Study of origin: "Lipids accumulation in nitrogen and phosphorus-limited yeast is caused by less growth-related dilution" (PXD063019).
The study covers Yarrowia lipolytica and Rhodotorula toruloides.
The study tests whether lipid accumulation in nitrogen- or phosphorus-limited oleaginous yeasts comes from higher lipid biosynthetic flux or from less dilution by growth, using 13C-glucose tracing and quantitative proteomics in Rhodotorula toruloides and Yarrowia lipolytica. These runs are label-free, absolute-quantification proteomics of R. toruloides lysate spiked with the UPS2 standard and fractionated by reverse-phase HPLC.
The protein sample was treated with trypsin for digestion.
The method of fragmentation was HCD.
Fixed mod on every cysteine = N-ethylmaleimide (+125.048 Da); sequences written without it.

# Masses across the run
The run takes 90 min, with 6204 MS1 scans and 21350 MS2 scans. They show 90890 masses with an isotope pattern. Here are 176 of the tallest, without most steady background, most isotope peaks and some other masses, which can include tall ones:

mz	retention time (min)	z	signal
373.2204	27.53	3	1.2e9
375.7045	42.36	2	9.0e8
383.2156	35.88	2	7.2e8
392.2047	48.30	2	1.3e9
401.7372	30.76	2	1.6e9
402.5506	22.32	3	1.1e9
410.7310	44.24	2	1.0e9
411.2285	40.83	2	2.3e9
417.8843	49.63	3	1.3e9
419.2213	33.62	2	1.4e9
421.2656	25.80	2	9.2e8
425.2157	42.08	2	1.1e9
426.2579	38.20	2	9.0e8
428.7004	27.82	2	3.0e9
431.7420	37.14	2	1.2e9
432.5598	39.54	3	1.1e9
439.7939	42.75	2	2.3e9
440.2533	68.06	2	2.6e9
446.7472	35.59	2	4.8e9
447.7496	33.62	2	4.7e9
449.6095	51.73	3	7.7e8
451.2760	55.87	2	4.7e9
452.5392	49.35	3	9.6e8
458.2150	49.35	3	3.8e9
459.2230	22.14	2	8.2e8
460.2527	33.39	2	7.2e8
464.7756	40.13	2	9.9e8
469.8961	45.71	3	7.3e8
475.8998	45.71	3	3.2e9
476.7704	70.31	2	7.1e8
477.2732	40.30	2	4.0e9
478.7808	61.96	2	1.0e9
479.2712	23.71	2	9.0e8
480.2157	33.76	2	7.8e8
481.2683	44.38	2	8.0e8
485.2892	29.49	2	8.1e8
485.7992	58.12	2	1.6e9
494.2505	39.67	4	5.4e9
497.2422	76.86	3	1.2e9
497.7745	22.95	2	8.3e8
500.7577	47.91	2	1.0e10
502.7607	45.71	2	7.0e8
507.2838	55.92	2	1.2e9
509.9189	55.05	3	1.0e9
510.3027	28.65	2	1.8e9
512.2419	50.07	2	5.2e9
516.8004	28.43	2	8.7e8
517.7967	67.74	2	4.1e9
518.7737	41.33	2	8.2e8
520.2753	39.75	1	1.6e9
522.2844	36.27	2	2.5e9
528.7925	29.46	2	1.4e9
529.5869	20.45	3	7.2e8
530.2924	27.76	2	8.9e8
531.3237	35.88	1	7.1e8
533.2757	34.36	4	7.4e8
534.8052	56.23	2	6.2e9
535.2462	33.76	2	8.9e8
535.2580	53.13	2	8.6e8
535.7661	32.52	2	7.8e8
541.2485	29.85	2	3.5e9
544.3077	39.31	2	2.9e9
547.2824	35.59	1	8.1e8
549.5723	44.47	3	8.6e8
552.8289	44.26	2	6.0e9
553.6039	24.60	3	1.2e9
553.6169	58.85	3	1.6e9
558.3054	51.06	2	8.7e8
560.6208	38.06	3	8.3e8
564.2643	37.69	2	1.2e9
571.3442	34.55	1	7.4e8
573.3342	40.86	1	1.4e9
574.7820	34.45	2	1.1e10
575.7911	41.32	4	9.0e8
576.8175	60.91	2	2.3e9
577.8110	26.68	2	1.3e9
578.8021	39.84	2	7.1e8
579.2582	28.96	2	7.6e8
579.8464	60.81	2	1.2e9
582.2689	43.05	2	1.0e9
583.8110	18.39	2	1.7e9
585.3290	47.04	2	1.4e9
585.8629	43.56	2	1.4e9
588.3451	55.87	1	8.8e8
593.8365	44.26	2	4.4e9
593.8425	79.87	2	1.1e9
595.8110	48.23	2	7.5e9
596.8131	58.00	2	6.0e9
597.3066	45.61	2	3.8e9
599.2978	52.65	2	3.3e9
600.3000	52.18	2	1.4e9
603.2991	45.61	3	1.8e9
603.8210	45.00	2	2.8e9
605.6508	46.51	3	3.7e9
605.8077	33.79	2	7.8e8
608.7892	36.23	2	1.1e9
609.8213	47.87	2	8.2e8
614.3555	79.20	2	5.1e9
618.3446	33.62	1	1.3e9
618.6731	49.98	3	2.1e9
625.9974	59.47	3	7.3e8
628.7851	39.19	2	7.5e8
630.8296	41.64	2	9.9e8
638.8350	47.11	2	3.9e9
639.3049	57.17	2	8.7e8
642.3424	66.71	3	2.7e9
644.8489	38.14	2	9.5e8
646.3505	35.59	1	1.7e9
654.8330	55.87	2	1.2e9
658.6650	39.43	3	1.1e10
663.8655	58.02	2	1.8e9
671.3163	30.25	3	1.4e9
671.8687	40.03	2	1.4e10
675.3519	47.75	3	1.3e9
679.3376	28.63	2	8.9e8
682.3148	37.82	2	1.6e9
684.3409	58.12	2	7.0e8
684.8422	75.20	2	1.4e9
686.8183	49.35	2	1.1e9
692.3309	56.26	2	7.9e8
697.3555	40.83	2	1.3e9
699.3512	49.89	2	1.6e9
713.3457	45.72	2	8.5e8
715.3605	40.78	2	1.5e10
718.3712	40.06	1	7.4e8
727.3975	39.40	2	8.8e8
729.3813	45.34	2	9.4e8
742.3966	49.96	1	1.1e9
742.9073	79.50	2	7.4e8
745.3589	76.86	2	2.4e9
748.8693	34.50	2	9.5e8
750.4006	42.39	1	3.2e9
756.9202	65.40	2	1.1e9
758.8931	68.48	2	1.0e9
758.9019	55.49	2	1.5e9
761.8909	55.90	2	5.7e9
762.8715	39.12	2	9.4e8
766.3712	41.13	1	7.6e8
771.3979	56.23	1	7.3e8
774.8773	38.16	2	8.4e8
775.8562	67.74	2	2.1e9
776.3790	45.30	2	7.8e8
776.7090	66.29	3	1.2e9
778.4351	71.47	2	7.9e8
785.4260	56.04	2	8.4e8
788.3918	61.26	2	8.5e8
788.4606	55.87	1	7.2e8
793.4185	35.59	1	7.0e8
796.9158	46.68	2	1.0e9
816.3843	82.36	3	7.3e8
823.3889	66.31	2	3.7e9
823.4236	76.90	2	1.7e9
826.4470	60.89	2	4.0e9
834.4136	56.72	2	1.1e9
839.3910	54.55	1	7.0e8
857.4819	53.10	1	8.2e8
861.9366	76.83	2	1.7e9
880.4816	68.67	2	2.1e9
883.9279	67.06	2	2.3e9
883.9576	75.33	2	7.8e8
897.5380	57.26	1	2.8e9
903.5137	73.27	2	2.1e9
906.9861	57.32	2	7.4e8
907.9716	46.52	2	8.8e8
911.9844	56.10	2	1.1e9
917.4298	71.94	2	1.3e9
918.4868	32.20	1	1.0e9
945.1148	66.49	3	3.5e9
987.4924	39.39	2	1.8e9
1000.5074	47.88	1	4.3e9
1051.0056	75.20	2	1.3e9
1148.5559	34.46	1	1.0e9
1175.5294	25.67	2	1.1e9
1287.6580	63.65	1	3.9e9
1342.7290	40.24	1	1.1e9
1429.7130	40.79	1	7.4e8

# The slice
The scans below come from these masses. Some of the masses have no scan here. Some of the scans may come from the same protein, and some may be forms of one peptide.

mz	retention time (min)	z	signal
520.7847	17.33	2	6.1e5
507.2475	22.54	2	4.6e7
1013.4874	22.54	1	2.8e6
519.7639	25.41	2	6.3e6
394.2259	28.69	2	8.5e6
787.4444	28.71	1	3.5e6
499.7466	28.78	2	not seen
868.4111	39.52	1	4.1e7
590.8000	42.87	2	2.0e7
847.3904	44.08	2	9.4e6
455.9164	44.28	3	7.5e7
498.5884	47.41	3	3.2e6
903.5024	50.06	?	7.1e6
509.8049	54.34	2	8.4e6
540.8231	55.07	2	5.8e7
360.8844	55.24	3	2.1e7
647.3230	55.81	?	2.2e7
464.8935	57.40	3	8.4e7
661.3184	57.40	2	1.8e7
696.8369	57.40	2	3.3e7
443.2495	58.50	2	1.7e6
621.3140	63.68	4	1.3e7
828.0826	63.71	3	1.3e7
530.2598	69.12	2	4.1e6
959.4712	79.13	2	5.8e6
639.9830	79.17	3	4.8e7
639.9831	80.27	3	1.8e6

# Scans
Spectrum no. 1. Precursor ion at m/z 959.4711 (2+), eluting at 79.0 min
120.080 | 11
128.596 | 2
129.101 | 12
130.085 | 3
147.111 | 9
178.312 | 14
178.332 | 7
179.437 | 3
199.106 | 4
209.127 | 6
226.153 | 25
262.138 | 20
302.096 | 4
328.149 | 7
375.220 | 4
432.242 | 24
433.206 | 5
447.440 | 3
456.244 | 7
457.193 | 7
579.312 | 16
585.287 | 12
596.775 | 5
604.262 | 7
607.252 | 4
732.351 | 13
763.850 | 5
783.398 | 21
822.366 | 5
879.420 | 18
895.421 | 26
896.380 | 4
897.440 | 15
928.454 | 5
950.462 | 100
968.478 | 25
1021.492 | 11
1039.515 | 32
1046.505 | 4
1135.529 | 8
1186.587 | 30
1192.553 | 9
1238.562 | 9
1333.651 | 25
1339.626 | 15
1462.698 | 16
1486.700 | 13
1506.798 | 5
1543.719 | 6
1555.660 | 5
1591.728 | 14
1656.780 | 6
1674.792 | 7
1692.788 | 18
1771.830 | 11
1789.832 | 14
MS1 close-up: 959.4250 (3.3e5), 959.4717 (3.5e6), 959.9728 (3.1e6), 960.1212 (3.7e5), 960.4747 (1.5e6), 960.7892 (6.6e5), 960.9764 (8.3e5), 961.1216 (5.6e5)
Shortlist:
#1 KPTEEFFAANGFFGLDK, probability 0.99
From: UDP-N-acetylglucosamine diphosphorylase (FGENESH: predicted gene_1.634, A0A0K3C7I8)
Explained peaks: 120.080 -> immonium F; 129.101 -> y1-18; 130.085 -> y1-17; 147.111 -> y1; 199.106 -> internal PT; 209.127 -> b2-17; 226.153 -> b2; 262.138 -> y2; 328.149 -> internal PTE; 375.220 -> y3; 432.242 -> y4; 433.206 -> internal FGLD; 456.244 -> b4; 457.193 -> internal PTEE; 579.312 -> y5; 585.287 -> b5; 596.775 -> b11^2; 604.262 -> internal PTEEF; 732.351 -> b6; 763.850 -> b14-17^2; 783.398 -> y7; 879.420 -> b7; 895.421 -> y16^2; 897.440 -> y8; 950.462 -> b8; 968.478 -> y9; 1021.492 -> b9; 1039.515 -> y10; 1135.529 -> b10; 1186.587 -> y11; 1192.553 -> b11; 1333.651 -> y12; 1339.626 -> b12; 1462.698 -> y13; 1486.700 -> b13; 1543.719 -> b14; 1591.728 -> y14; 1656.780 -> b15; 1674.792 -> y15-18; 1692.788 -> y15; 1771.830 -> b16; 1789.832 -> y16

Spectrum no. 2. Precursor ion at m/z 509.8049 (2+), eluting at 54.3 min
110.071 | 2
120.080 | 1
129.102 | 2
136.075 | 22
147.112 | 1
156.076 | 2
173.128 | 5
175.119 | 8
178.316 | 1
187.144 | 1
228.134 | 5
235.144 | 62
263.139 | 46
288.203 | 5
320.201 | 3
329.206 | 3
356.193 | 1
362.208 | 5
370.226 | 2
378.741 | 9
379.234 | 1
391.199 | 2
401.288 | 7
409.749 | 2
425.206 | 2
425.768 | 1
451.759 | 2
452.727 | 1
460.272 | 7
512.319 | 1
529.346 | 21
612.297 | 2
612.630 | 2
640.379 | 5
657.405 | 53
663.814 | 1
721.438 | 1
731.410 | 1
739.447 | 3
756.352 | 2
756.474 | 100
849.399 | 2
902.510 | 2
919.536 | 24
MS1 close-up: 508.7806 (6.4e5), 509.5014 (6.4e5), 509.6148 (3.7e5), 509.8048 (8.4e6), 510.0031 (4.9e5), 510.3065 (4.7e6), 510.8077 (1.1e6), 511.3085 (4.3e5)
Shortlist:
#1 VYVQQLLR, probability 0.99
From: NADPH--cytochrome P450 reductase (FGENESH: predicted gene_3.470, A0A0K3CB87)
Explained peaks: 136.075 -> immonium Y; 175.119 -> y1; 228.134 -> internal VQ; 235.144 -> a2; 263.139 -> b2; 288.203 -> y2; 329.206 -> y5^2; 356.193 -> internal VQQ; 362.208 -> b3; 370.226 -> y6-17^2; 378.741 -> y6^2; 391.199 -> internal YVQ; 401.288 -> y3; 451.759 -> y7-17^2; 460.272 -> y7^2; 512.319 -> y4-17; 529.346 -> y4; 640.379 -> y5-17; 657.405 -> y5; 731.410 -> b6; 739.447 -> y6-17; 756.474 -> y6; 902.510 -> y7-17; 919.536 -> y7

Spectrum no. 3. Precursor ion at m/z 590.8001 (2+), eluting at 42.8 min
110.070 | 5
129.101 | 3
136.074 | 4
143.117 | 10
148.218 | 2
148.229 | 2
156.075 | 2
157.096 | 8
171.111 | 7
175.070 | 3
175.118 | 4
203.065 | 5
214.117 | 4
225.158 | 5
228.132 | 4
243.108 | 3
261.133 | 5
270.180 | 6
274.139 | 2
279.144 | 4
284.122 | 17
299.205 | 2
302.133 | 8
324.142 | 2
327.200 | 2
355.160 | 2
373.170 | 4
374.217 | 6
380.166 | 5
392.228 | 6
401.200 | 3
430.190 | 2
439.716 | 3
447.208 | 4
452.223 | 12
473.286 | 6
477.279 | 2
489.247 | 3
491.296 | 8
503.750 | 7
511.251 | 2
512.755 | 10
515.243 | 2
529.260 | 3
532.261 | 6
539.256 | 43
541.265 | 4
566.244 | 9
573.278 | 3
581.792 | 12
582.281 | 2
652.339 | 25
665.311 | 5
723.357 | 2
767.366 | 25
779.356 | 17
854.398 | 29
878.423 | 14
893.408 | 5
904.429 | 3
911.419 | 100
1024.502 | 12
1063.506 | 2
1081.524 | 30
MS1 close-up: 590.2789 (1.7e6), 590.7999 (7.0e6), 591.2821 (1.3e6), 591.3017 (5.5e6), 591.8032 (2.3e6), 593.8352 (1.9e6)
Shortlist:
#1 VGLGSDISGGYR, probability 0.99
From: BY PROTMAP: gi|472582158|gb|EMS19854.1| guanine deaminase [Rhodosporidium toruloides NP11] gi|647399740|emb|CDR44723.1| RHTO0S09e07998g1_1 [Rhodosporidium toruloides] (FGENESH: predicted gene_11.15, A0A0K3CL24)
Explained peaks: 129.101 -> a2; 136.074 -> immonium Y; 143.117 -> internal GL-28; 157.096 -> b2; 171.111 -> internal GL; 175.070 -> internal SD-28; 175.118 -> y1; 203.065 -> internal SD; 228.132 -> internal GLG; 270.180 -> b3; 299.205 -> a4; 327.200 -> b4; 373.170 -> internal LGSD; 447.208 -> y9-18^2; 452.223 -> y4; 503.750 -> y10-18^2; 511.251 -> b6-18; 512.755 -> y10^2; 529.260 -> b6; 532.261 -> y11-18^2; 539.256 -> y5; 541.265 -> y11^2; 581.792 -> precursor-18^2; 582.281 -> precursor-17^2; 652.339 -> y6; 767.366 -> y7; 854.398 -> y8; 893.408 -> y9-18; 911.419 -> y9; 1024.502 -> y10; 1063.506 -> y11-18; 1081.524 -> y11

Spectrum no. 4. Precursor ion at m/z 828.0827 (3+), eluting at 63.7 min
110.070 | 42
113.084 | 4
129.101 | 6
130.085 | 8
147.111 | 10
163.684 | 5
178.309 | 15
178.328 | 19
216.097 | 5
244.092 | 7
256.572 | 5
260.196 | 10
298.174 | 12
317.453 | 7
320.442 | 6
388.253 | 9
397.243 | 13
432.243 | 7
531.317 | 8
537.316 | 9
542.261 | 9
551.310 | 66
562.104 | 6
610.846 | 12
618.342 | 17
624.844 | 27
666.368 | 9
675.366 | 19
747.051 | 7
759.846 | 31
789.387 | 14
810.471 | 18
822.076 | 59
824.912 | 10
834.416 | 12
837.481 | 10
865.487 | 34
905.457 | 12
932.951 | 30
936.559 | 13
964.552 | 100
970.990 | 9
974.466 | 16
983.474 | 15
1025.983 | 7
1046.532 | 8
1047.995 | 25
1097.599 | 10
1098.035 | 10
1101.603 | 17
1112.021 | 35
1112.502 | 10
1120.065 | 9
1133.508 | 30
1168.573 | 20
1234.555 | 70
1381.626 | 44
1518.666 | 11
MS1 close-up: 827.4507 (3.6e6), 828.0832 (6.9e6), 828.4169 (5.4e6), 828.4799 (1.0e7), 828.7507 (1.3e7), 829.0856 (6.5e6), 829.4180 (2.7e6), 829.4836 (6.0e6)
Shortlist:
#1 NEAARPLIVHFTCATDTEQLK, probability 0.99
From: G-protein alpha subunit-domain containing protein (AAT19DRAFT_16215, A0A2T0A616)
Explained peaks: 110.070 -> immonium H; 129.101 -> y1-18; 130.085 -> y1-17; 147.111 -> y1; 216.097 -> a2; 244.092 -> b2; 260.196 -> y2; 388.253 -> y3; 542.261 -> b5; 551.310 -> b10^2; 618.342 -> y5; 624.844 -> b11^2; 666.368 -> b12-18^2; 675.366 -> b12^2; 747.051 -> y19^3; 759.846 -> y12^2; 789.387 -> b13^2; 822.076 -> precursor-18^3; 824.912 -> b14^2; 834.416 -> y7; 865.487 -> b8; 905.457 -> y8; 932.951 -> b16^2; 936.559 -> a9; 964.552 -> b9; 970.990 -> y16^2; 974.466 -> b17-18^2; 983.474 -> b17^2; 1047.995 -> b18^2; 1101.603 -> b10; 1112.021 -> b19^2; 1120.065 -> y19^2; 1133.508 -> y9; 1168.573 -> b20^2; 1234.555 -> y10; 1381.626 -> y11; 1518.666 -> y12

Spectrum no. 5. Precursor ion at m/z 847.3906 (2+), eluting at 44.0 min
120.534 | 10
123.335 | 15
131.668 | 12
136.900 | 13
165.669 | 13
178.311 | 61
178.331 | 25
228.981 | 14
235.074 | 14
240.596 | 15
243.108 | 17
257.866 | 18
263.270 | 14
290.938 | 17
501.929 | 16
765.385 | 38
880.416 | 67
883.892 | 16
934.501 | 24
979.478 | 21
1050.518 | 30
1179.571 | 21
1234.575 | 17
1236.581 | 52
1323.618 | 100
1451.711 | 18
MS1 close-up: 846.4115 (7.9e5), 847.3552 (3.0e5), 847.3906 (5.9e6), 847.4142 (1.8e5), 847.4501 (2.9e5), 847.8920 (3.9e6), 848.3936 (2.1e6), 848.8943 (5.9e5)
Shortlist:
#1 GANGASGEAVDTGRDFVA, probability 0.90
From: NADPH--cytochrome P450 reductase (FGENESH: predicted gene_3.470, A0A0K3CB87)
Explained peaks: 243.108 -> b3; 765.385 -> y7; 880.416 -> y8; 979.478 -> y9; 1050.518 -> y10; 1179.571 -> y11; 1236.581 -> y12; 1323.618 -> y13

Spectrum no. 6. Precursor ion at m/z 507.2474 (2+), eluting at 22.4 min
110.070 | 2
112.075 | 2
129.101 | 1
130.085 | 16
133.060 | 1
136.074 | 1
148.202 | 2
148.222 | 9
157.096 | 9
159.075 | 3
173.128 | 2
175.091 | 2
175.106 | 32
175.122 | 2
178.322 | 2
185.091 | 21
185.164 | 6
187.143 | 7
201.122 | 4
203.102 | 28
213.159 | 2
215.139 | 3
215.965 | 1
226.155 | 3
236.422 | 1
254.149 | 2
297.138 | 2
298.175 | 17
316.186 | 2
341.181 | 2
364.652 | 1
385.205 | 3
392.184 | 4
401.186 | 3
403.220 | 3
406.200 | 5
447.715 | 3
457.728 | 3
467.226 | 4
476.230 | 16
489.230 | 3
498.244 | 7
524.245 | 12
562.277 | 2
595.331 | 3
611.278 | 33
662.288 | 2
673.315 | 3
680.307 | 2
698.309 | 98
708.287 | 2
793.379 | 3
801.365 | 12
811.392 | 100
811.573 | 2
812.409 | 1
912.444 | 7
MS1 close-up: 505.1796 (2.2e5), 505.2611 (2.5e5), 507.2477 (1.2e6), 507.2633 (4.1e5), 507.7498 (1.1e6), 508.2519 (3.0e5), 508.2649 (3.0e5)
Shortlist:
#1 TTLSSGYER, probability 0.99
From: FAD dependent oxidoreductase (AAT19DRAFT_10991, A0A2S9ZYL6)
Explained peaks: 136.074 -> immonium Y; 173.128 -> internal LS-28; 175.106 -> a2; 185.091 -> b2-18; 187.143 -> internal TL-28; 201.122 -> internal LS; 203.102 -> b2; 215.139 -> internal TL; 297.138 -> y5-18^2; 298.175 -> b3-18; 316.186 -> b3; 385.205 -> b4-18; 403.220 -> b4; 406.200 -> y7^2; 447.715 -> y8-18^2; 467.226 -> y3; 498.244 -> precursor-18^2; 524.245 -> y4; 611.278 -> y5; 698.309 -> y6; 793.379 -> y7-18; 811.392 -> y7; 912.444 -> y8

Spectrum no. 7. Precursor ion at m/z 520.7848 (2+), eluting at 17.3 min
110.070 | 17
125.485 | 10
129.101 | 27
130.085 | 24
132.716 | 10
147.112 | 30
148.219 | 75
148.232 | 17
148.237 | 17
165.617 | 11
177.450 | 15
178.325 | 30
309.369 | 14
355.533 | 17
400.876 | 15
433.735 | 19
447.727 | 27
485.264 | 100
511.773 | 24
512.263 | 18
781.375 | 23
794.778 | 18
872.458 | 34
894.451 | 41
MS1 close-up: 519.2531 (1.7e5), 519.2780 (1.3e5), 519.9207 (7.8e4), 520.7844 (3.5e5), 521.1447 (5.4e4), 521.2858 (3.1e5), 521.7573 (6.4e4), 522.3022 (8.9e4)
Shortlist: not identified

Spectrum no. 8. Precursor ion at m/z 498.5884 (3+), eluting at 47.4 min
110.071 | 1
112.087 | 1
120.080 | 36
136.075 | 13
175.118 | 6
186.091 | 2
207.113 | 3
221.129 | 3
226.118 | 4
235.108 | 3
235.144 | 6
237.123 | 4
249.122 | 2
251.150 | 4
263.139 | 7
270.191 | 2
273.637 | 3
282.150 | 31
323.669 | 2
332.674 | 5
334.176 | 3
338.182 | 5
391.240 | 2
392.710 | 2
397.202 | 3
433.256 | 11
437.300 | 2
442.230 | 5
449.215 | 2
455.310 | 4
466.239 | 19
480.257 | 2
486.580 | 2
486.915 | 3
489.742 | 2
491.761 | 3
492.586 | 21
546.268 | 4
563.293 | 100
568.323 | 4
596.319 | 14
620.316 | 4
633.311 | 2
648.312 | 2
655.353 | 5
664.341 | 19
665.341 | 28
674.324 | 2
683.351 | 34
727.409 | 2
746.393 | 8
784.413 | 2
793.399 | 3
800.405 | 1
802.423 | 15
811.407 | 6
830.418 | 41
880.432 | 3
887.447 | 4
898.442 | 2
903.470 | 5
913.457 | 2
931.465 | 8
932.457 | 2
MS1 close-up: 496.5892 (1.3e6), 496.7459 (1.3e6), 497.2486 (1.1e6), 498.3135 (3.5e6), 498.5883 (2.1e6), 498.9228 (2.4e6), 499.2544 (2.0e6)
Shortlist:
#1 RIYYSFTPQYR, probability 0.99
From: Mechanosensitive ion channel protein (FGENESH: predicted gene_3.62, A0A0K3CB35)
Explained peaks: 112.087 -> immonium R-17; 120.080 -> immonium F; 136.075 -> immonium Y; 175.118 -> y1; 207.113 -> internal SF-28; 221.129 -> internal FT-28; 226.118 -> internal PQ; 235.108 -> internal SF; 249.122 -> internal FT; 270.191 -> b2; 273.637 -> y4-17^2; 282.150 -> y4^2; 323.669 -> y5-18^2; 332.674 -> y5^2; 338.182 -> y2; 397.202 -> y6-18^2; 433.256 -> b3; 449.215 -> y3-17; 466.239 -> y3; 492.586 -> precursor-18^3; 546.268 -> y4-17; 563.293 -> y4; 568.323 -> a4; 596.319 -> b4; 655.353 -> a5; 664.341 -> y5; 665.341 -> b5-18; 683.351 -> b5; 793.399 -> y6-18; 802.423 -> a6; 811.407 -> y6; 830.418 -> b6; 880.432 -> y7-18; 898.442 -> y7; 903.470 -> a7; 913.457 -> b7-18; 931.465 -> b7

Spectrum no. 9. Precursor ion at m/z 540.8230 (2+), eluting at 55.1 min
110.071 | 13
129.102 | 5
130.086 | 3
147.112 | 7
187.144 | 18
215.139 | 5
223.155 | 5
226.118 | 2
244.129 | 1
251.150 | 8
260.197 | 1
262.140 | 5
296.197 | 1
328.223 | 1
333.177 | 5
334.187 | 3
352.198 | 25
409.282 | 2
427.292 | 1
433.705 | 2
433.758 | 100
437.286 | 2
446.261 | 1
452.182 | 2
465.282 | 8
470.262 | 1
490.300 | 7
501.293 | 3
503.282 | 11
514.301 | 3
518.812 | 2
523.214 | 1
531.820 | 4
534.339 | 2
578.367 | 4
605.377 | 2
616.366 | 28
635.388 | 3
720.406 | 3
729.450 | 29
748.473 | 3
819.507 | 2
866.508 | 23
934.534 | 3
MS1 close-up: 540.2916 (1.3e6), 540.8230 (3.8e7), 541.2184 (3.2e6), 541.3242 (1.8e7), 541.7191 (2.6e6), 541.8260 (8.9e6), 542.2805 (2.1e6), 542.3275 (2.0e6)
Shortlist:
#1 TLHILGLADK, probability 0.99
From: NADPH--cytochrome P450 reductase (FGENESH: predicted gene_3.470, A0A0K3CB87)
Explained peaks: 110.071 -> immonium H; 129.102 -> y1-18; 130.086 -> y1-17; 147.112 -> y1; 187.144 -> a2; 215.139 -> b2; 223.155 -> internal LH-28; 244.129 -> y2-18; 251.150 -> internal LH; 262.140 -> y2; 333.177 -> y3; 334.187 -> b3-18; 352.198 -> b3; 433.758 -> y8^2; 437.286 -> a4; 446.261 -> y4; 465.282 -> b4; 490.300 -> y9^2; 503.282 -> y5; 531.820 -> precursor-18^2; 578.367 -> b5; 616.366 -> y6; 635.388 -> b6; 729.450 -> y7; 748.473 -> b7; 819.507 -> b8; 866.508 -> y8; 934.534 -> b9

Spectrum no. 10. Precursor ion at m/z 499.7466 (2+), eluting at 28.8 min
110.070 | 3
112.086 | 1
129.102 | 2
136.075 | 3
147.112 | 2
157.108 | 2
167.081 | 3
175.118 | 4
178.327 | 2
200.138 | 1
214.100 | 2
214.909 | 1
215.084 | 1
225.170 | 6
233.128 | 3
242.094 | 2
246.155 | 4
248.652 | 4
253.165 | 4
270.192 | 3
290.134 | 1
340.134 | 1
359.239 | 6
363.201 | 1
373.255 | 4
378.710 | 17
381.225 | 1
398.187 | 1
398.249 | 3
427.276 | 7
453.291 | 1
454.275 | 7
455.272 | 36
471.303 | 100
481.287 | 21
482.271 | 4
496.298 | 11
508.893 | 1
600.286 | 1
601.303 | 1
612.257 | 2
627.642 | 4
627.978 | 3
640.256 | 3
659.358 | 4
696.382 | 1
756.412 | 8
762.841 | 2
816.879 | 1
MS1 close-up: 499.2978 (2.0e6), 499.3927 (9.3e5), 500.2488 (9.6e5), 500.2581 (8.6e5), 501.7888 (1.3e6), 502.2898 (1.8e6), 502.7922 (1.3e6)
Shortlist:
#1 (-17.03)-QMPYHIAR, probability 0.99
From: UDP-N-acetylglucosamine diphosphorylase (FGENESH: predicted gene_1.634, A0A0K3C7I8)
Explained peaks: 110.070 -> immonium H; 112.086 -> immonium R-17; 136.075 -> immonium Y; 157.108 -> y1-18; 175.118 -> y1; 215.084 -> a2; 246.155 -> y2; 248.652 -> y4^2; 340.134 -> b3; 359.239 -> y3; 378.710 -> y6^2; 496.298 -> y4; 612.257 -> a5; 640.256 -> b5; 659.358 -> y5; 756.412 -> y6

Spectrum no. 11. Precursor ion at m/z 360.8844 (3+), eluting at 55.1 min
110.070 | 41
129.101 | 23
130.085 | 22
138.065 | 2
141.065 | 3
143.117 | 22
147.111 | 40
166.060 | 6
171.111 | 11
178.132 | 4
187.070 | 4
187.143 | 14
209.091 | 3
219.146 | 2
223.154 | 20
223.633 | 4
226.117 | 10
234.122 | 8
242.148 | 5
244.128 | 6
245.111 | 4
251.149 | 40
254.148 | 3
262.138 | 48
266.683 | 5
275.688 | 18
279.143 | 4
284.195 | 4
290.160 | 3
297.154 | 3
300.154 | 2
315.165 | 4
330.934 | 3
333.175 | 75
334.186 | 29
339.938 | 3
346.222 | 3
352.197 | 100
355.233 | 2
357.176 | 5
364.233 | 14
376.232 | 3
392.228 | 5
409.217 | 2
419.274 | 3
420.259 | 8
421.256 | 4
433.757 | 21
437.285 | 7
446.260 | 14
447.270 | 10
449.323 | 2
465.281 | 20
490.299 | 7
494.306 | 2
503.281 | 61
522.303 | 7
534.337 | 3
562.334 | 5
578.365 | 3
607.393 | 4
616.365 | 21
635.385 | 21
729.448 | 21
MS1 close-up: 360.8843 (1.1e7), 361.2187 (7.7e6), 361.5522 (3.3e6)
Same neutral mass as scan 9, at another charge and at about the same time. The peaks in common include scan 9's y2, y3, y4, y5, y6, y7, y8^2 and y9^2.
Shortlist:
#1 TLHILGLADK, probability 0.99
From: NADPH--cytochrome P450 reductase (FGENESH: predicted gene_3.470, A0A0K3CB87)
Explained peaks: 110.070 -> immonium H; 129.101 -> y1-18; 130.085 -> y1-17; 143.117 -> internal LG-28; 147.111 -> y1; 171.111 -> internal LG; 187.070 -> internal AD; 187.143 -> a2; 223.154 -> internal LH-28; 223.633 -> y4^2; 242.148 -> internal GLA; 244.128 -> y2-18; 245.111 -> y2-17; 251.149 -> internal LH; 262.138 -> y2; 284.195 -> internal ILG; 300.154 -> internal LAD; 315.165 -> y3-18; 333.175 -> y3; 334.186 -> b3-18; 352.197 -> b3; 355.233 -> internal LGLA; 357.176 -> internal GLAD; 364.233 -> internal LHI; 421.256 -> internal HILG; 433.757 -> y8^2; 437.285 -> a4; 446.260 -> y4; 447.270 -> b4-18; 465.281 -> b4; 490.299 -> y9^2; 503.281 -> y5; 578.365 -> b5; 607.393 -> a6; 616.365 -> y6; 635.385 -> b6; 729.448 -> y7

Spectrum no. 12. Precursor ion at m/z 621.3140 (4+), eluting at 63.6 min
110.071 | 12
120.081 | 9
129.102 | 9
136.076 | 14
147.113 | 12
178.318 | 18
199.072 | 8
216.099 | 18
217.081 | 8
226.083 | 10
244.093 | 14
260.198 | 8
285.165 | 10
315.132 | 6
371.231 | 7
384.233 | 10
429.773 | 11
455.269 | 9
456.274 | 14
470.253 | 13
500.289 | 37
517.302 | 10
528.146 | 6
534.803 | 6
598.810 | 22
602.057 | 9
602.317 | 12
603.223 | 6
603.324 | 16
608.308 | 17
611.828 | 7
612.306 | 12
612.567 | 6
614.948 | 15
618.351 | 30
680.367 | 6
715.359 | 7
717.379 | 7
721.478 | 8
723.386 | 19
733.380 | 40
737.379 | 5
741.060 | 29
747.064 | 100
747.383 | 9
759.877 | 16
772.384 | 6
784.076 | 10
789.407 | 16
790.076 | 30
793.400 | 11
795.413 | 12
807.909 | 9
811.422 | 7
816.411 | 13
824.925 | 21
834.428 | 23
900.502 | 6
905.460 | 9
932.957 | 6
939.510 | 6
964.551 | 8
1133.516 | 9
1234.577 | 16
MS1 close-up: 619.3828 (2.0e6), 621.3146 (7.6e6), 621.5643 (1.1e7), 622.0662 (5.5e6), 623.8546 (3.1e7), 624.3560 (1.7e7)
The same neutral mass as scan 4, at another charge and at about the same time. Recurring here: scan 4's y1, y2, y5, y7, y8, y9, y10 and y19^3.
Shortlist:
#1 NEAARPLIVHFTCATDTEQLK, probability 0.99
From: G-protein alpha subunit-domain containing protein (AAT19DRAFT_16215, A0A2T0A616)
Explained peaks: 110.071 -> immonium H; 120.081 -> immonium F; 129.102 -> y1-18; 147.113 -> y1; 199.072 -> internal TD-18; 216.099 -> a2; 217.081 -> internal TD; 226.083 -> b2-18; 244.093 -> b2; 260.198 -> y2; 315.132 -> b3; 371.231 -> y3-17; 517.302 -> y4; 618.351 -> y5; 715.359 -> y6-18; 723.386 -> y18^3; 733.380 -> y6; 747.064 -> y19^3; 789.407 -> b13^2; 790.076 -> y20^3; 816.411 -> y7-18; 824.925 -> b14^2; 834.428 -> y7; 905.460 -> y8; 932.957 -> b16^2; 964.551 -> b9; 1133.516 -> y9; 1234.577 -> y10

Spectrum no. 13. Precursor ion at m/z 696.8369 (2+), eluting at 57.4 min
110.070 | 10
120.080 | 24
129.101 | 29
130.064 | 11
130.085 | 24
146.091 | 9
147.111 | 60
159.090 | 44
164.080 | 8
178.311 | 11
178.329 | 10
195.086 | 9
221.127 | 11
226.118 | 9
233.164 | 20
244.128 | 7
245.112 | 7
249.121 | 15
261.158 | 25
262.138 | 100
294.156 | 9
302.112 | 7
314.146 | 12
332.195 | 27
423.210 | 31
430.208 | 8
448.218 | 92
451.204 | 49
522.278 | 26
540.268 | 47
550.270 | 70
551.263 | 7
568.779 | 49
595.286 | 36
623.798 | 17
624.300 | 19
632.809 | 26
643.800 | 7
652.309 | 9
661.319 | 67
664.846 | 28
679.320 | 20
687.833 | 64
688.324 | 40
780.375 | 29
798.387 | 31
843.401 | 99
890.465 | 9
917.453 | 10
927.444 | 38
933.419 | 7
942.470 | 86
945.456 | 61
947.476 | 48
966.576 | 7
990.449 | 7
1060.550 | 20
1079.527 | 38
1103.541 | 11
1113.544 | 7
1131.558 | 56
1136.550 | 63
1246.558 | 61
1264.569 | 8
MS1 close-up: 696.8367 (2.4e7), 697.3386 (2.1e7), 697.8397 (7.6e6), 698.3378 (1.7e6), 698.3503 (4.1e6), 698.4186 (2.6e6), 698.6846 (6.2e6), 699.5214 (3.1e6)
Shortlist:
#1 AGQGHVFTFWDK, probability 0.99
From: UDP-N-acetylglucosamine diphosphorylase (FGENESH: predicted gene_1.634, A0A0K3C7I8)
Explained peaks: 110.070 -> immonium H; 120.080 -> immonium F; 129.101 -> y1-18; 130.085 -> y1-17; 147.111 -> y1; 159.090 -> immonium W; 195.086 -> internal GH; 221.127 -> internal FT-28; 244.128 -> y2-18; 245.112 -> y2-17; 249.121 -> internal FT; 262.138 -> y2; 294.156 -> internal GHV; 302.112 -> internal WD; 314.146 -> b4; 423.210 -> a5; 430.208 -> y3-18; 448.218 -> y3; 451.204 -> b5; 522.278 -> a6; 540.268 -> y8^2; 550.270 -> b6; 568.779 -> y9^2; 595.286 -> y4; 624.300 -> y10-17^2; 632.809 -> y10^2; 652.309 -> y11-18^2; 661.319 -> y11^2; 687.833 -> precursor-18^2; 688.324 -> precursor-17^2; 780.375 -> b8-18; 798.387 -> b8; 843.401 -> y6; 927.444 -> b9-18; 942.470 -> y7; 945.456 -> b9; 1079.527 -> y8; 1136.550 -> y9; 1246.558 -> b11

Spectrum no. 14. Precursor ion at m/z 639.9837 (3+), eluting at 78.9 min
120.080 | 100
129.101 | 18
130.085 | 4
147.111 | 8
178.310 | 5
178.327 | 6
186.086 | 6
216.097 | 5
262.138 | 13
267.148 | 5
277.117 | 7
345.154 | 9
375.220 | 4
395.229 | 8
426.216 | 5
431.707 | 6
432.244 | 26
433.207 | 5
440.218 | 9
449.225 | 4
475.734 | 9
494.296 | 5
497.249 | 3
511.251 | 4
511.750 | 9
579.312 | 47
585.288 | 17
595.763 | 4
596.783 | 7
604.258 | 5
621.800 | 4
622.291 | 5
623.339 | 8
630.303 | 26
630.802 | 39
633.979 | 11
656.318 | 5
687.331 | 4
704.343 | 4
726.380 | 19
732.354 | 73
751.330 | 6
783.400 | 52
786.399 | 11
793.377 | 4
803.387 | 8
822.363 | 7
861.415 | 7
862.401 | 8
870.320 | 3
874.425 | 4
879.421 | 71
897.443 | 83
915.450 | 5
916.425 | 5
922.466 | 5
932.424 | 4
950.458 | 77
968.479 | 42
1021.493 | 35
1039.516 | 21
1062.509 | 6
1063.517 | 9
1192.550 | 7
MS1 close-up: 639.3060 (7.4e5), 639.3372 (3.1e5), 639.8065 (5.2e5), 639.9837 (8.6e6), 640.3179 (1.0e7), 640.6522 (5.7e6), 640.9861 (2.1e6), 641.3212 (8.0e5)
Same neutral mass as scan 1, in a different charge state and at about the same time. Recurring here: that scan's y2, y3, y4, y5, y7, y8, y9 and y10.
Shortlist:
#1 KPTEEFFAANGFFGLDK, probability 0.99
From: UDP-N-acetylglucosamine diphosphorylase (FGENESH: predicted gene_1.634, A0A0K3C7I8)
Explained peaks: 120.080 -> immonium F; 129.101 -> y1-18; 130.085 -> y1-17; 147.111 -> y1; 186.086 -> internal AN; 262.138 -> y2; 277.117 -> internal EF; 375.220 -> y3; 432.244 -> y4; 433.207 -> internal FGLD; 440.218 -> b7^2; 449.225 -> y8^2; 475.734 -> b8^2; 511.251 -> b9^2; 511.750 -> y10-17^2; 579.312 -> y5; 585.288 -> b5; 596.783 -> b11^2; 604.258 -> internal PTEEF; 633.979 -> precursor-18^3; 726.380 -> y6; 732.354 -> b6; 751.330 -> internal PTEEFF; 783.400 -> y7; 861.415 -> b7-18; 862.401 -> b7-17; 879.421 -> b7; 897.443 -> y8; 922.466 -> a8; 950.458 -> b8; 968.479 -> y9; 1021.493 -> b9; 1039.516 -> y10; 1192.550 -> b11

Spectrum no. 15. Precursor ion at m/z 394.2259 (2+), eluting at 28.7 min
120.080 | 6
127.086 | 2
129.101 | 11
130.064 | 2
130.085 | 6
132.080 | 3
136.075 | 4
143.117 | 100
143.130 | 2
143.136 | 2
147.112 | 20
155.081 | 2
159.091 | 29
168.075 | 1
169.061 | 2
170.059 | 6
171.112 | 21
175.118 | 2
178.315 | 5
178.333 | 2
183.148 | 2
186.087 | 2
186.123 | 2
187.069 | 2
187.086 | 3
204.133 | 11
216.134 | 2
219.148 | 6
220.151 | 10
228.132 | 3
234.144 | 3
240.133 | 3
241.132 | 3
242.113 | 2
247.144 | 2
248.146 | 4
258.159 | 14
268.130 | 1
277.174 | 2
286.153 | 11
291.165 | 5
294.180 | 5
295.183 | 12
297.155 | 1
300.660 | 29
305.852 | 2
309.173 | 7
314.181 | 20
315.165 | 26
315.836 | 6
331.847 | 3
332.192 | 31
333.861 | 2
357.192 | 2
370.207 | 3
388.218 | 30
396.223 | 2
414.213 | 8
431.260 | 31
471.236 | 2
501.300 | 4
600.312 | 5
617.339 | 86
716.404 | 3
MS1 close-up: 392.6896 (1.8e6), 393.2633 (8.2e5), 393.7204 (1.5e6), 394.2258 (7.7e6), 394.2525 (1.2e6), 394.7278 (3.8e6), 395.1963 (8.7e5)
Shortlist:
#1 AVWVQGK, probability 0.90
From: BY PROTMAP: gi|472582158|gb|EMS19854.1| guanine deaminase [Rhodosporidium toruloides NP11] gi|647399740|emb|CDR44723.1| RHTO0S09e07998g1_1 [Rhodosporidium toruloides] (FGENESH: predicted gene_11.15, A0A0K3CL24)
Explained peaks: 129.101 -> y1-18; 130.085 -> y1-17; 143.117 -> a2; 147.112 -> y1; 159.091 -> immonium W; 171.112 -> b2; 186.087 -> internal QG; 186.123 -> y2-18; 204.133 -> y2; 216.134 -> y4^2; 228.132 -> internal VQ; 258.159 -> internal VW-28; 286.153 -> internal VW; 300.660 -> y5-17^2; 309.173 -> y5^2; 314.181 -> y3-18; 315.165 -> y3-17; 332.192 -> y3; 357.192 -> b3; 414.213 -> internal WVQ; 431.260 -> y4; 471.236 -> internal WVQG; 600.312 -> y5-17; 617.339 -> y5; 716.404 -> y6

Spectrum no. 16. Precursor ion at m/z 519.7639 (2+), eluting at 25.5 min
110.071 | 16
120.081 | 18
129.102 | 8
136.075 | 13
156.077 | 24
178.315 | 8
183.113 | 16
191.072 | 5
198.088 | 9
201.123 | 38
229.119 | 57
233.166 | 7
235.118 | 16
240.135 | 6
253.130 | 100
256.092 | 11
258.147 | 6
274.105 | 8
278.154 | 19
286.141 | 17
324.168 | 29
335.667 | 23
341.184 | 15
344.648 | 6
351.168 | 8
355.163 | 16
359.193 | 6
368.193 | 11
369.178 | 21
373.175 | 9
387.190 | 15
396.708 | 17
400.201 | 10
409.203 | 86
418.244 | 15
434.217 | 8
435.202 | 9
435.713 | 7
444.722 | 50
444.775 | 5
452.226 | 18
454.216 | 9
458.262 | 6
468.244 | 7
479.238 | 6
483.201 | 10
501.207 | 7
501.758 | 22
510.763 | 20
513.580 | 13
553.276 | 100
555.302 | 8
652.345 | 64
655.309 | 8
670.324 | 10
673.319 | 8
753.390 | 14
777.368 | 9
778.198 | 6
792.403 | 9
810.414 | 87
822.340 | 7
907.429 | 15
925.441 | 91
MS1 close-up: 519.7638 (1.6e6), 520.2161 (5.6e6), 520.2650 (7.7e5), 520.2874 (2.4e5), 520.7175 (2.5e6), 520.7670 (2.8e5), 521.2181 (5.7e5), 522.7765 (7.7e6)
Shortlist:
#1 IDGTVTQAPH, probability 0.99
From: Mechanosensitive ion channel protein (FGENESH: predicted gene_3.62, A0A0K3CB35)
Explained peaks: 110.071 -> immonium H; 156.077 -> y1; 201.123 -> a2; 229.119 -> b2; 235.118 -> y2-18; 253.130 -> y2; 256.092 -> internal DGT-18; 258.147 -> a3; 274.105 -> internal DGT; 286.141 -> b3; 324.168 -> y3; 359.193 -> a4; 368.193 -> y7-18^2; 369.178 -> b4-18; 373.175 -> internal DGTV; 387.190 -> b4; 396.708 -> y8-18^2; 434.217 -> y4-18; 435.202 -> y4-17; 452.226 -> y4; 454.216 -> y9-18^2; 468.244 -> b5-18; 510.763 -> precursor-18^2; 553.276 -> y5; 652.345 -> y6; 753.390 -> y7; 792.403 -> y8-18; 810.414 -> y8; 907.429 -> y9-18; 925.441 -> y9

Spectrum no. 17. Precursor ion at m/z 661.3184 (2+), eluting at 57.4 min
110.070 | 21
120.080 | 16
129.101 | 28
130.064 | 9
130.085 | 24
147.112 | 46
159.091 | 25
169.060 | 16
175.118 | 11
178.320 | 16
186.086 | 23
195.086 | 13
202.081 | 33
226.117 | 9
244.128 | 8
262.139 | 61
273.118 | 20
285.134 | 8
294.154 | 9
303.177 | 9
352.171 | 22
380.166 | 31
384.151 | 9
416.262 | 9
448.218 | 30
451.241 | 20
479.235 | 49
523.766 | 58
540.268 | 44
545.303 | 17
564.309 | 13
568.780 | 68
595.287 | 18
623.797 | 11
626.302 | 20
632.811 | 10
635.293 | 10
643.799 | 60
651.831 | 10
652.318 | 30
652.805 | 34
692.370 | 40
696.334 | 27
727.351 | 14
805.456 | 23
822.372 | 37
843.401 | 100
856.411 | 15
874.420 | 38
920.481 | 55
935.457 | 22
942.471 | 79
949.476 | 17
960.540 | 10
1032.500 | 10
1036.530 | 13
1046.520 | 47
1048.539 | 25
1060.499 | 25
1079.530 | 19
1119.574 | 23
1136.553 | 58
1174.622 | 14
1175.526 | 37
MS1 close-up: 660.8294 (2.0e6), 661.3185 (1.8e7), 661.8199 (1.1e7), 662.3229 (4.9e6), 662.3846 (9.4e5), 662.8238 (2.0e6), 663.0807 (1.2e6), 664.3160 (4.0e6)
Relative to scan 13, the neutral mass is about 71.04 Da lighter. The two peak together, so the shorter may have broken off the longer in the ion source. Recurring here: that scan's y4, y6, y7, y8, y8^2, y9, y9^2 and y10^2. Shifted by that mass: scan 13's b5 to 380.166 (b4 here), b6 to 479.235 (b5 here), b8 to 727.351 (b7 here), b9 to 874.420 (b8 here), b11 to 1175.526 (b10 here).
Shortlist:
#1 GQGHVFTFWDK, probability 0.99
From: UDP-N-acetylglucosamine diphosphorylase (FGENESH: predicted gene_1.634, A0A0K3C7I8)
Explained peaks: 110.070 -> immonium H; 120.080 -> immonium F; 129.101 -> y1-18; 130.085 -> y1-17; 147.112 -> y1; 159.091 -> immonium W; 169.060 -> b2-17; 186.086 -> b2; 195.086 -> internal GH; 244.128 -> y2-18; 262.139 -> y2; 294.154 -> internal GHV; 352.171 -> a4; 380.166 -> b4; 448.218 -> y3; 451.241 -> a5; 479.235 -> b5; 540.268 -> y8^2; 568.780 -> y9^2; 595.287 -> y4; 623.797 -> y10-18^2; 626.302 -> b6; 632.811 -> y10^2; 652.318 -> precursor-18^2; 652.805 -> precursor-17^2; 696.334 -> y5; 727.351 -> b7; 843.401 -> y6; 856.411 -> b8-18; 874.420 -> b8; 942.471 -> y7; 1032.500 -> a9; 1060.499 -> b9; 1079.530 -> y8; 1136.553 -> y9; 1175.526 -> b10

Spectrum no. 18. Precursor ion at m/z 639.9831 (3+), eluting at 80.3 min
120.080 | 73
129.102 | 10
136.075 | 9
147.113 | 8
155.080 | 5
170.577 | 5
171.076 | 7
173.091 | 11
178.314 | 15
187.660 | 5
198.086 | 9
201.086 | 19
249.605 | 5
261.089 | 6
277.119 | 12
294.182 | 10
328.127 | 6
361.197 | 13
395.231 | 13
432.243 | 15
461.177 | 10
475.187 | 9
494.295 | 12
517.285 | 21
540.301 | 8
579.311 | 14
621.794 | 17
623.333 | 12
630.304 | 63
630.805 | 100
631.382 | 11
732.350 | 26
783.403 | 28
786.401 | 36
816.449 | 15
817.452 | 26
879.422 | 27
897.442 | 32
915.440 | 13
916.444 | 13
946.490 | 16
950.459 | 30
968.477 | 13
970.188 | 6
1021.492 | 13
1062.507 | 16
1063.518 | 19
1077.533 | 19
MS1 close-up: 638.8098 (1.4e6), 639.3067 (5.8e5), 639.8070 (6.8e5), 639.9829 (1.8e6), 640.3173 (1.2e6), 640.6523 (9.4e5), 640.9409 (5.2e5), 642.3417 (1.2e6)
Same neutral mass as scan 1, in a different charge state. The peaks in common include scan 1's b8, b9, y1, y4, y5, y7, y8 and y9.
Shortlist:
#1 KPTEEFFAANGFFGLDK, probability 0.99
From: UDP-N-acetylglucosamine diphosphorylase (FGENESH: predicted gene_1.634, A0A0K3C7I8)
Explained peaks: 120.080 -> immonium F; 129.102 -> y1-18; 147.113 -> y1; 432.243 -> y4; 579.311 -> y5; 732.350 -> b6; 783.403 -> y7; 879.422 -> b7; 897.442 -> y8; 950.459 -> b8; 968.477 -> y9; 1021.492 -> b9

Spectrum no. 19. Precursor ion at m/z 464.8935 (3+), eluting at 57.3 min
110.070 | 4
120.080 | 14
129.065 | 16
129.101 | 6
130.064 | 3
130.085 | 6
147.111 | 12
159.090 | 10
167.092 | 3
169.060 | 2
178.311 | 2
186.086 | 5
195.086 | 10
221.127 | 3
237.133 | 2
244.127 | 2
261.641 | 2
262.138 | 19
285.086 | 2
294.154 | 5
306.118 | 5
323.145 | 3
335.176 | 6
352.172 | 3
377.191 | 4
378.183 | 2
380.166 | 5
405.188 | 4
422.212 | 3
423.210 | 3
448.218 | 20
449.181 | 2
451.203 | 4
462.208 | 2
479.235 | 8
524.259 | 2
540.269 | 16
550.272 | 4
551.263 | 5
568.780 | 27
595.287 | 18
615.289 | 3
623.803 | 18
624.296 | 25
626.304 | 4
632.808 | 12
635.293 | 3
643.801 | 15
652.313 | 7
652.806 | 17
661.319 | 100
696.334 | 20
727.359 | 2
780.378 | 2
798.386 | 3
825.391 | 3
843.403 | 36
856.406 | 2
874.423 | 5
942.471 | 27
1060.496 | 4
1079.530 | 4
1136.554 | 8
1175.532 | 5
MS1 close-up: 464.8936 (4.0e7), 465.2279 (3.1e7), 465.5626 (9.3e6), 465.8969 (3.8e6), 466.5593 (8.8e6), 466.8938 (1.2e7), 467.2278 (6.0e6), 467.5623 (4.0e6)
The same neutral mass as scan 13, at another charge and at about the same time. Recurring here: that scan's y6, y7, y8, y8^2, y9, y9^2, y10^2 and y11^2.
Shortlist:
#1 AGQGHVFTFWDK, probability 0.99
From: UDP-N-acetylglucosamine diphosphorylase (FGENESH: predicted gene_1.634, A0A0K3C7I8)
Explained peaks: 110.070 -> immonium H; 120.080 -> immonium F; 129.065 -> b2; 129.101 -> y1-18; 130.085 -> y1-17; 147.111 -> y1; 159.090 -> immonium W; 167.092 -> internal GH-28; 186.086 -> internal GQ; 195.086 -> internal GH; 237.133 -> internal HV; 244.127 -> y2-18; 262.138 -> y2; 294.154 -> internal GHV; 323.145 -> internal QGH; 380.166 -> internal GQGH; 422.212 -> internal QGHV; 423.210 -> a5; 448.218 -> y3; 449.181 -> internal FWD; 451.203 -> b5; 540.269 -> y8^2; 550.272 -> b6; 568.780 -> y9^2; 595.287 -> y4; 623.803 -> y10-18^2; 624.296 -> y10-17^2; 632.808 -> y10^2; 652.313 -> y11-18^2; 652.806 -> y11-17^2; 661.319 -> y11^2; 696.334 -> y5; 780.378 -> b8-18; 798.386 -> b8; 825.391 -> y6-18; 843.403 -> y6; 942.471 -> y7; 1079.530 -> y8; 1136.554 -> y9

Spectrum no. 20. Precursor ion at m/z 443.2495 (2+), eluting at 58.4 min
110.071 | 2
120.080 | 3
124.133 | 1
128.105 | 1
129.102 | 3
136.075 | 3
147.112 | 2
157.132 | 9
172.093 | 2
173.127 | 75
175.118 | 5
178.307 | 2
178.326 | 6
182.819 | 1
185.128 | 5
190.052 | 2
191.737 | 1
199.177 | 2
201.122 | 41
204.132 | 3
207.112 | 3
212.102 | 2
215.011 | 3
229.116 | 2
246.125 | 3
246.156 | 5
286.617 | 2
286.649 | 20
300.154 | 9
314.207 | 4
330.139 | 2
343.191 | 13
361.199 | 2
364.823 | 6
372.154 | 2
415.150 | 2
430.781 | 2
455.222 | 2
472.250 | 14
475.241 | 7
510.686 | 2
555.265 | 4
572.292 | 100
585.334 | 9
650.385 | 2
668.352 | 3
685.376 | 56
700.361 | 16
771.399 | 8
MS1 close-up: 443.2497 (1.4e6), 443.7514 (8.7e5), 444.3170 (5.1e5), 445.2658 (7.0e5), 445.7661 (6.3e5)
Shortlist:
#1 SILPNWR, probability 0.85
#2 other, probability 0.15
From: TBC1 domain family member 14 (FGENESH: predicted gene_8.147, A0A0K3CMP5)
Explained peaks: 173.127 -> a2; 175.118 -> y1; 201.122 -> b2; 212.102 -> internal PN; 286.649 -> y4^2; 314.207 -> b3; 343.191 -> y5^2; 361.199 -> y2; 475.241 -> y3; 555.265 -> y4-17; 572.292 -> y4; 668.352 -> y5-17; 685.376 -> y5

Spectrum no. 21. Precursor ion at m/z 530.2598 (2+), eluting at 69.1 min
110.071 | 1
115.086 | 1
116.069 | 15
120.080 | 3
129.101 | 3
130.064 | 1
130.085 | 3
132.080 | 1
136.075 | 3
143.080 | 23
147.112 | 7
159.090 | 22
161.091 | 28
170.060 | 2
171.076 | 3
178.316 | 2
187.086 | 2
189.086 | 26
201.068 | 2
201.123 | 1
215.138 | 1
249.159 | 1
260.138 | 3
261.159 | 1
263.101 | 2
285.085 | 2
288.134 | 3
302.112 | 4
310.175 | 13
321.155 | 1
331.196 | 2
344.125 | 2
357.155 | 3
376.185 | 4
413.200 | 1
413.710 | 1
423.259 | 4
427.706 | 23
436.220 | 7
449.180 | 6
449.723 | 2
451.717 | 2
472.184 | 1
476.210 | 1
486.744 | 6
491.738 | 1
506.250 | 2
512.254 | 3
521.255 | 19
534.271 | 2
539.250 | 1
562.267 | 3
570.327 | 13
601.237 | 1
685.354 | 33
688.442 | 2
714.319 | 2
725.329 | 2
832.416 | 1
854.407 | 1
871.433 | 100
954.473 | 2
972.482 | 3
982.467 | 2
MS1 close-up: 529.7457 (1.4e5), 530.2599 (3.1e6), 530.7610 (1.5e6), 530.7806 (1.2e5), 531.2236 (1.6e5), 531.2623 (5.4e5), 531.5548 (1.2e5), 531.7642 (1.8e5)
Shortlist:
#1 STWDFLYK, probability 0.99
From: NADPH--cytochrome P450 reductase (FGENESH: predicted gene_3.470, A0A0K3CB87)
Explained peaks: 120.080 -> immonium F; 129.101 -> y1-18; 130.085 -> y1-17; 136.075 -> immonium Y; 147.112 -> y1; 159.090 -> immonium W; 161.091 -> a2; 171.076 -> b2-18; 189.086 -> b2; 260.138 -> internal TW-28; 261.159 -> internal FL; 263.101 -> internal DF; 288.134 -> internal TW; 302.112 -> internal WD; 310.175 -> y2; 357.155 -> b3-18; 376.185 -> internal DFL; 423.259 -> y3; 427.706 -> y6-17^2; 436.220 -> y6^2; 449.180 -> internal WDF; 472.184 -> b4-18; 486.744 -> y7^2; 521.255 -> precursor-18^2; 539.250 -> internal DFLY; 562.267 -> internal WDFL; 570.327 -> y4; 685.354 -> y5; 854.407 -> y6-17; 871.433 -> y6; 954.473 -> y7-18; 972.482 -> y7

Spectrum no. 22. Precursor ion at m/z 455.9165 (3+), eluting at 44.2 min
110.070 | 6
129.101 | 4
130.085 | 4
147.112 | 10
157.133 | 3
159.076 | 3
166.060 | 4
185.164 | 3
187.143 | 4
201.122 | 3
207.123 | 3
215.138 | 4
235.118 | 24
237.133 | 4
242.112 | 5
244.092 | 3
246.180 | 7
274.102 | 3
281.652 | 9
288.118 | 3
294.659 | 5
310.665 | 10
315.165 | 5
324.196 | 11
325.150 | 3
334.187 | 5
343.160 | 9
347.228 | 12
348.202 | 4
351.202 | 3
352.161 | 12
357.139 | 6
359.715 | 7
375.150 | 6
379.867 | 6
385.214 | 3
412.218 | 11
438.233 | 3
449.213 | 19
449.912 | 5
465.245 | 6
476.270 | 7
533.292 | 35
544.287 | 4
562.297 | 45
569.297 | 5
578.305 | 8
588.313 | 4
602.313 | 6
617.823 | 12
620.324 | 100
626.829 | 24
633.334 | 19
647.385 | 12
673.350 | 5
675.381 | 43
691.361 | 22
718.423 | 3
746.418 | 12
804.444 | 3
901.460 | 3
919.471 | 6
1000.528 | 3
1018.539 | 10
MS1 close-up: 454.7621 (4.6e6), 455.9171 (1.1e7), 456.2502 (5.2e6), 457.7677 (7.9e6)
Shortlist:
#1 IPHVDLASGETVK, probability 0.98
From: UDP-N-acetylglucosamine diphosphorylase (FGENESH: predicted gene_1.634, A0A0K3C7I8)
Explained peaks: 110.070 -> immonium H; 129.101 -> y1-18; 130.085 -> y1-17; 147.112 -> y1; 159.076 -> internal AS; 201.122 -> internal TV; 207.123 -> internal PH-28; 235.118 -> internal PH; 237.133 -> internal HV; 246.180 -> y2; 274.102 -> internal SGE; 281.652 -> b5^2; 288.118 -> internal GET; 310.665 -> y6^2; 334.187 -> internal PHV; 347.228 -> y3; 348.202 -> b3; 352.161 -> internal HVD; 375.150 -> internal SGET; 449.213 -> internal PHVD; 449.912 -> precursor-18^3; 465.245 -> internal HVDL; 476.270 -> y4; 533.292 -> y5; 544.287 -> b5-18; 562.297 -> b5; 569.297 -> y11-18^2; 578.305 -> y11^2; 602.313 -> y6-18; 617.823 -> y12-18^2; 620.324 -> y6; 626.829 -> y12^2; 633.334 -> internal PHVDLA; 647.385 -> a6; 673.350 -> y7-18; 675.381 -> b6; 691.361 -> y7; 718.423 -> a7; 746.418 -> b7; 804.444 -> y8; 901.460 -> y9-18; 919.471 -> y9; 1000.528 -> y10-18; 1018.539 -> y10

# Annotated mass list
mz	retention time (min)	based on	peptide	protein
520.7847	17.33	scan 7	not assigned	-
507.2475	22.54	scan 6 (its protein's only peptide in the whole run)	TTLSSGYER	FAD dependent oxidoreductase (A0A2S9ZYL6) (rests on one peptide)
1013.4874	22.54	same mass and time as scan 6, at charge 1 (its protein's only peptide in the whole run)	TTLSSGYER	FAD dependent oxidoreductase (A0A2S9ZYL6) (rests on one peptide)
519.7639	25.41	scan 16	IDGTVTQAPH	Mechanosensitive ion channel protein (A0A0K3CB35)
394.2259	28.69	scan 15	AVWVQGK	BY PROTMAP: gi|472582158|gb|EMS19854.1| guanine deaminase [Rhodosporidium toruloides NP11] gi|647399740|emb|CDR44723.1| RHTO0S09e07998g1_1 [Rhodosporidium toruloides] (A0A0K3CL24)
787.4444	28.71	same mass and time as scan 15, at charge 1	AVWVQGK	BY PROTMAP: gi|472582158|gb|EMS19854.1| guanine deaminase [Rhodosporidium toruloides NP11] gi|647399740|emb|CDR44723.1| RHTO0S09e07998g1_1 [Rhodosporidium toruloides] (A0A0K3CL24)
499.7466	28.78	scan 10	(-17.03)-QMPYHIAR	UDP-N-acetylglucosamine diphosphorylase (A0A0K3C7I8)
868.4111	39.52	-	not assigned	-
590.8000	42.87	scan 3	VGLGSDISGGYR	BY PROTMAP: gi|472582158|gb|EMS19854.1| guanine deaminase [Rhodosporidium toruloides NP11] gi|647399740|emb|CDR44723.1| RHTO0S09e07998g1_1 [Rhodosporidium toruloides] (A0A0K3CL24)
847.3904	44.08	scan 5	GANGASGEAVDTGRDFVA	NADPH--cytochrome P450 reductase (A0A0K3CB87)
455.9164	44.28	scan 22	IPHVDLASGETVK	UDP-N-acetylglucosamine diphosphorylase (A0A0K3C7I8)
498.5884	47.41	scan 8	RIYYSFTPQYR	Mechanosensitive ion channel protein (A0A0K3CB35)
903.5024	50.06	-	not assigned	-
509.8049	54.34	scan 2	VYVQQLLR	NADPH--cytochrome P450 reductase (A0A0K3CB87)
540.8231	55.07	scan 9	TLHILGLADK	NADPH--cytochrome P450 reductase (A0A0K3CB87)
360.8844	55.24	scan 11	TLHILGLADK	NADPH--cytochrome P450 reductase (A0A0K3CB87)
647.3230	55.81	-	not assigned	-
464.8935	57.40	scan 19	AGQGHVFTFWDK	UDP-N-acetylglucosamine diphosphorylase (A0A0K3C7I8)
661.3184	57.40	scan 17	GQGHVFTFWDK	UDP-N-acetylglucosamine diphosphorylase (A0A0K3C7I8)
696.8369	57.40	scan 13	AGQGHVFTFWDK	UDP-N-acetylglucosamine diphosphorylase (A0A0K3C7I8)
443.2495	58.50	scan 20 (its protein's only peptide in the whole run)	SILPNWR	TBC1 domain family member 14 (A0A0K3CMP5) (rests on one peptide)
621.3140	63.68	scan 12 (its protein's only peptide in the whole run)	NEAARPLIVHFTCATDTEQLK	G-protein alpha subunit-domain containing protein (A0A2T0A616) (rests on one peptide)
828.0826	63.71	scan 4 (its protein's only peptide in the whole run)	NEAARPLIVHFTCATDTEQLK	G-protein alpha subunit-domain containing protein (A0A2T0A616) (rests on one peptide)
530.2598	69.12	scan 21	STWDFLYK	NADPH--cytochrome P450 reductase (A0A0K3CB87)
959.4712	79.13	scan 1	KPTEEFFAANGFFGLDK	UDP-N-acetylglucosamine diphosphorylase (A0A0K3C7I8)
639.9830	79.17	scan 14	KPTEEFFAANGFFGLDK	UDP-N-acetylglucosamine diphosphorylase (A0A0K3C7I8)
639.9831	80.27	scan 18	KPTEEFFAANGFFGLDK	UDP-N-acetylglucosamine diphosphorylase (A0A0K3C7I8)

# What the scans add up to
- Scans 1, 10, 13, 14, 17, 18, 19 and 22: 5 peptides of UDP-N-acetylglucosamine diphosphorylase (FGENESH: predicted gene_1.634, A0A0K3C7I8). These scans cover residues 19-30, 172-188, 358-365 and 368-380 of its 494 residues.
- Scans 2, 5, 9, 11 and 21: 4 peptides of NADPH--cytochrome P450 reductase (FGENESH: predicted gene_3.470, A0A0K3CB87). These scans cover residues 46-63, 328-337, 601-608 and 637-644 of its 712 residues.
- Scans 3 and 15: 2 peptides of BY PROTMAP: gi|472582158|gb|EMS19854.1| guanine deaminase [Rhodosporidium toruloides NP11] gi|647399740|emb|CDR44723.1| RHTO0S09e07998g1_1 [Rhodosporidium toruloides] (FGENESH: predicted gene_11.15, A0A0K3CL24). These scans cover residues 334-345 and 468-474 of its 483 residues.
- Scans 8 and 16: 2 peptides of Mechanosensitive ion channel protein (FGENESH: predicted gene_3.62, A0A0K3CB35). These scans cover residues 575-585 and 741-750 of its 939 residues.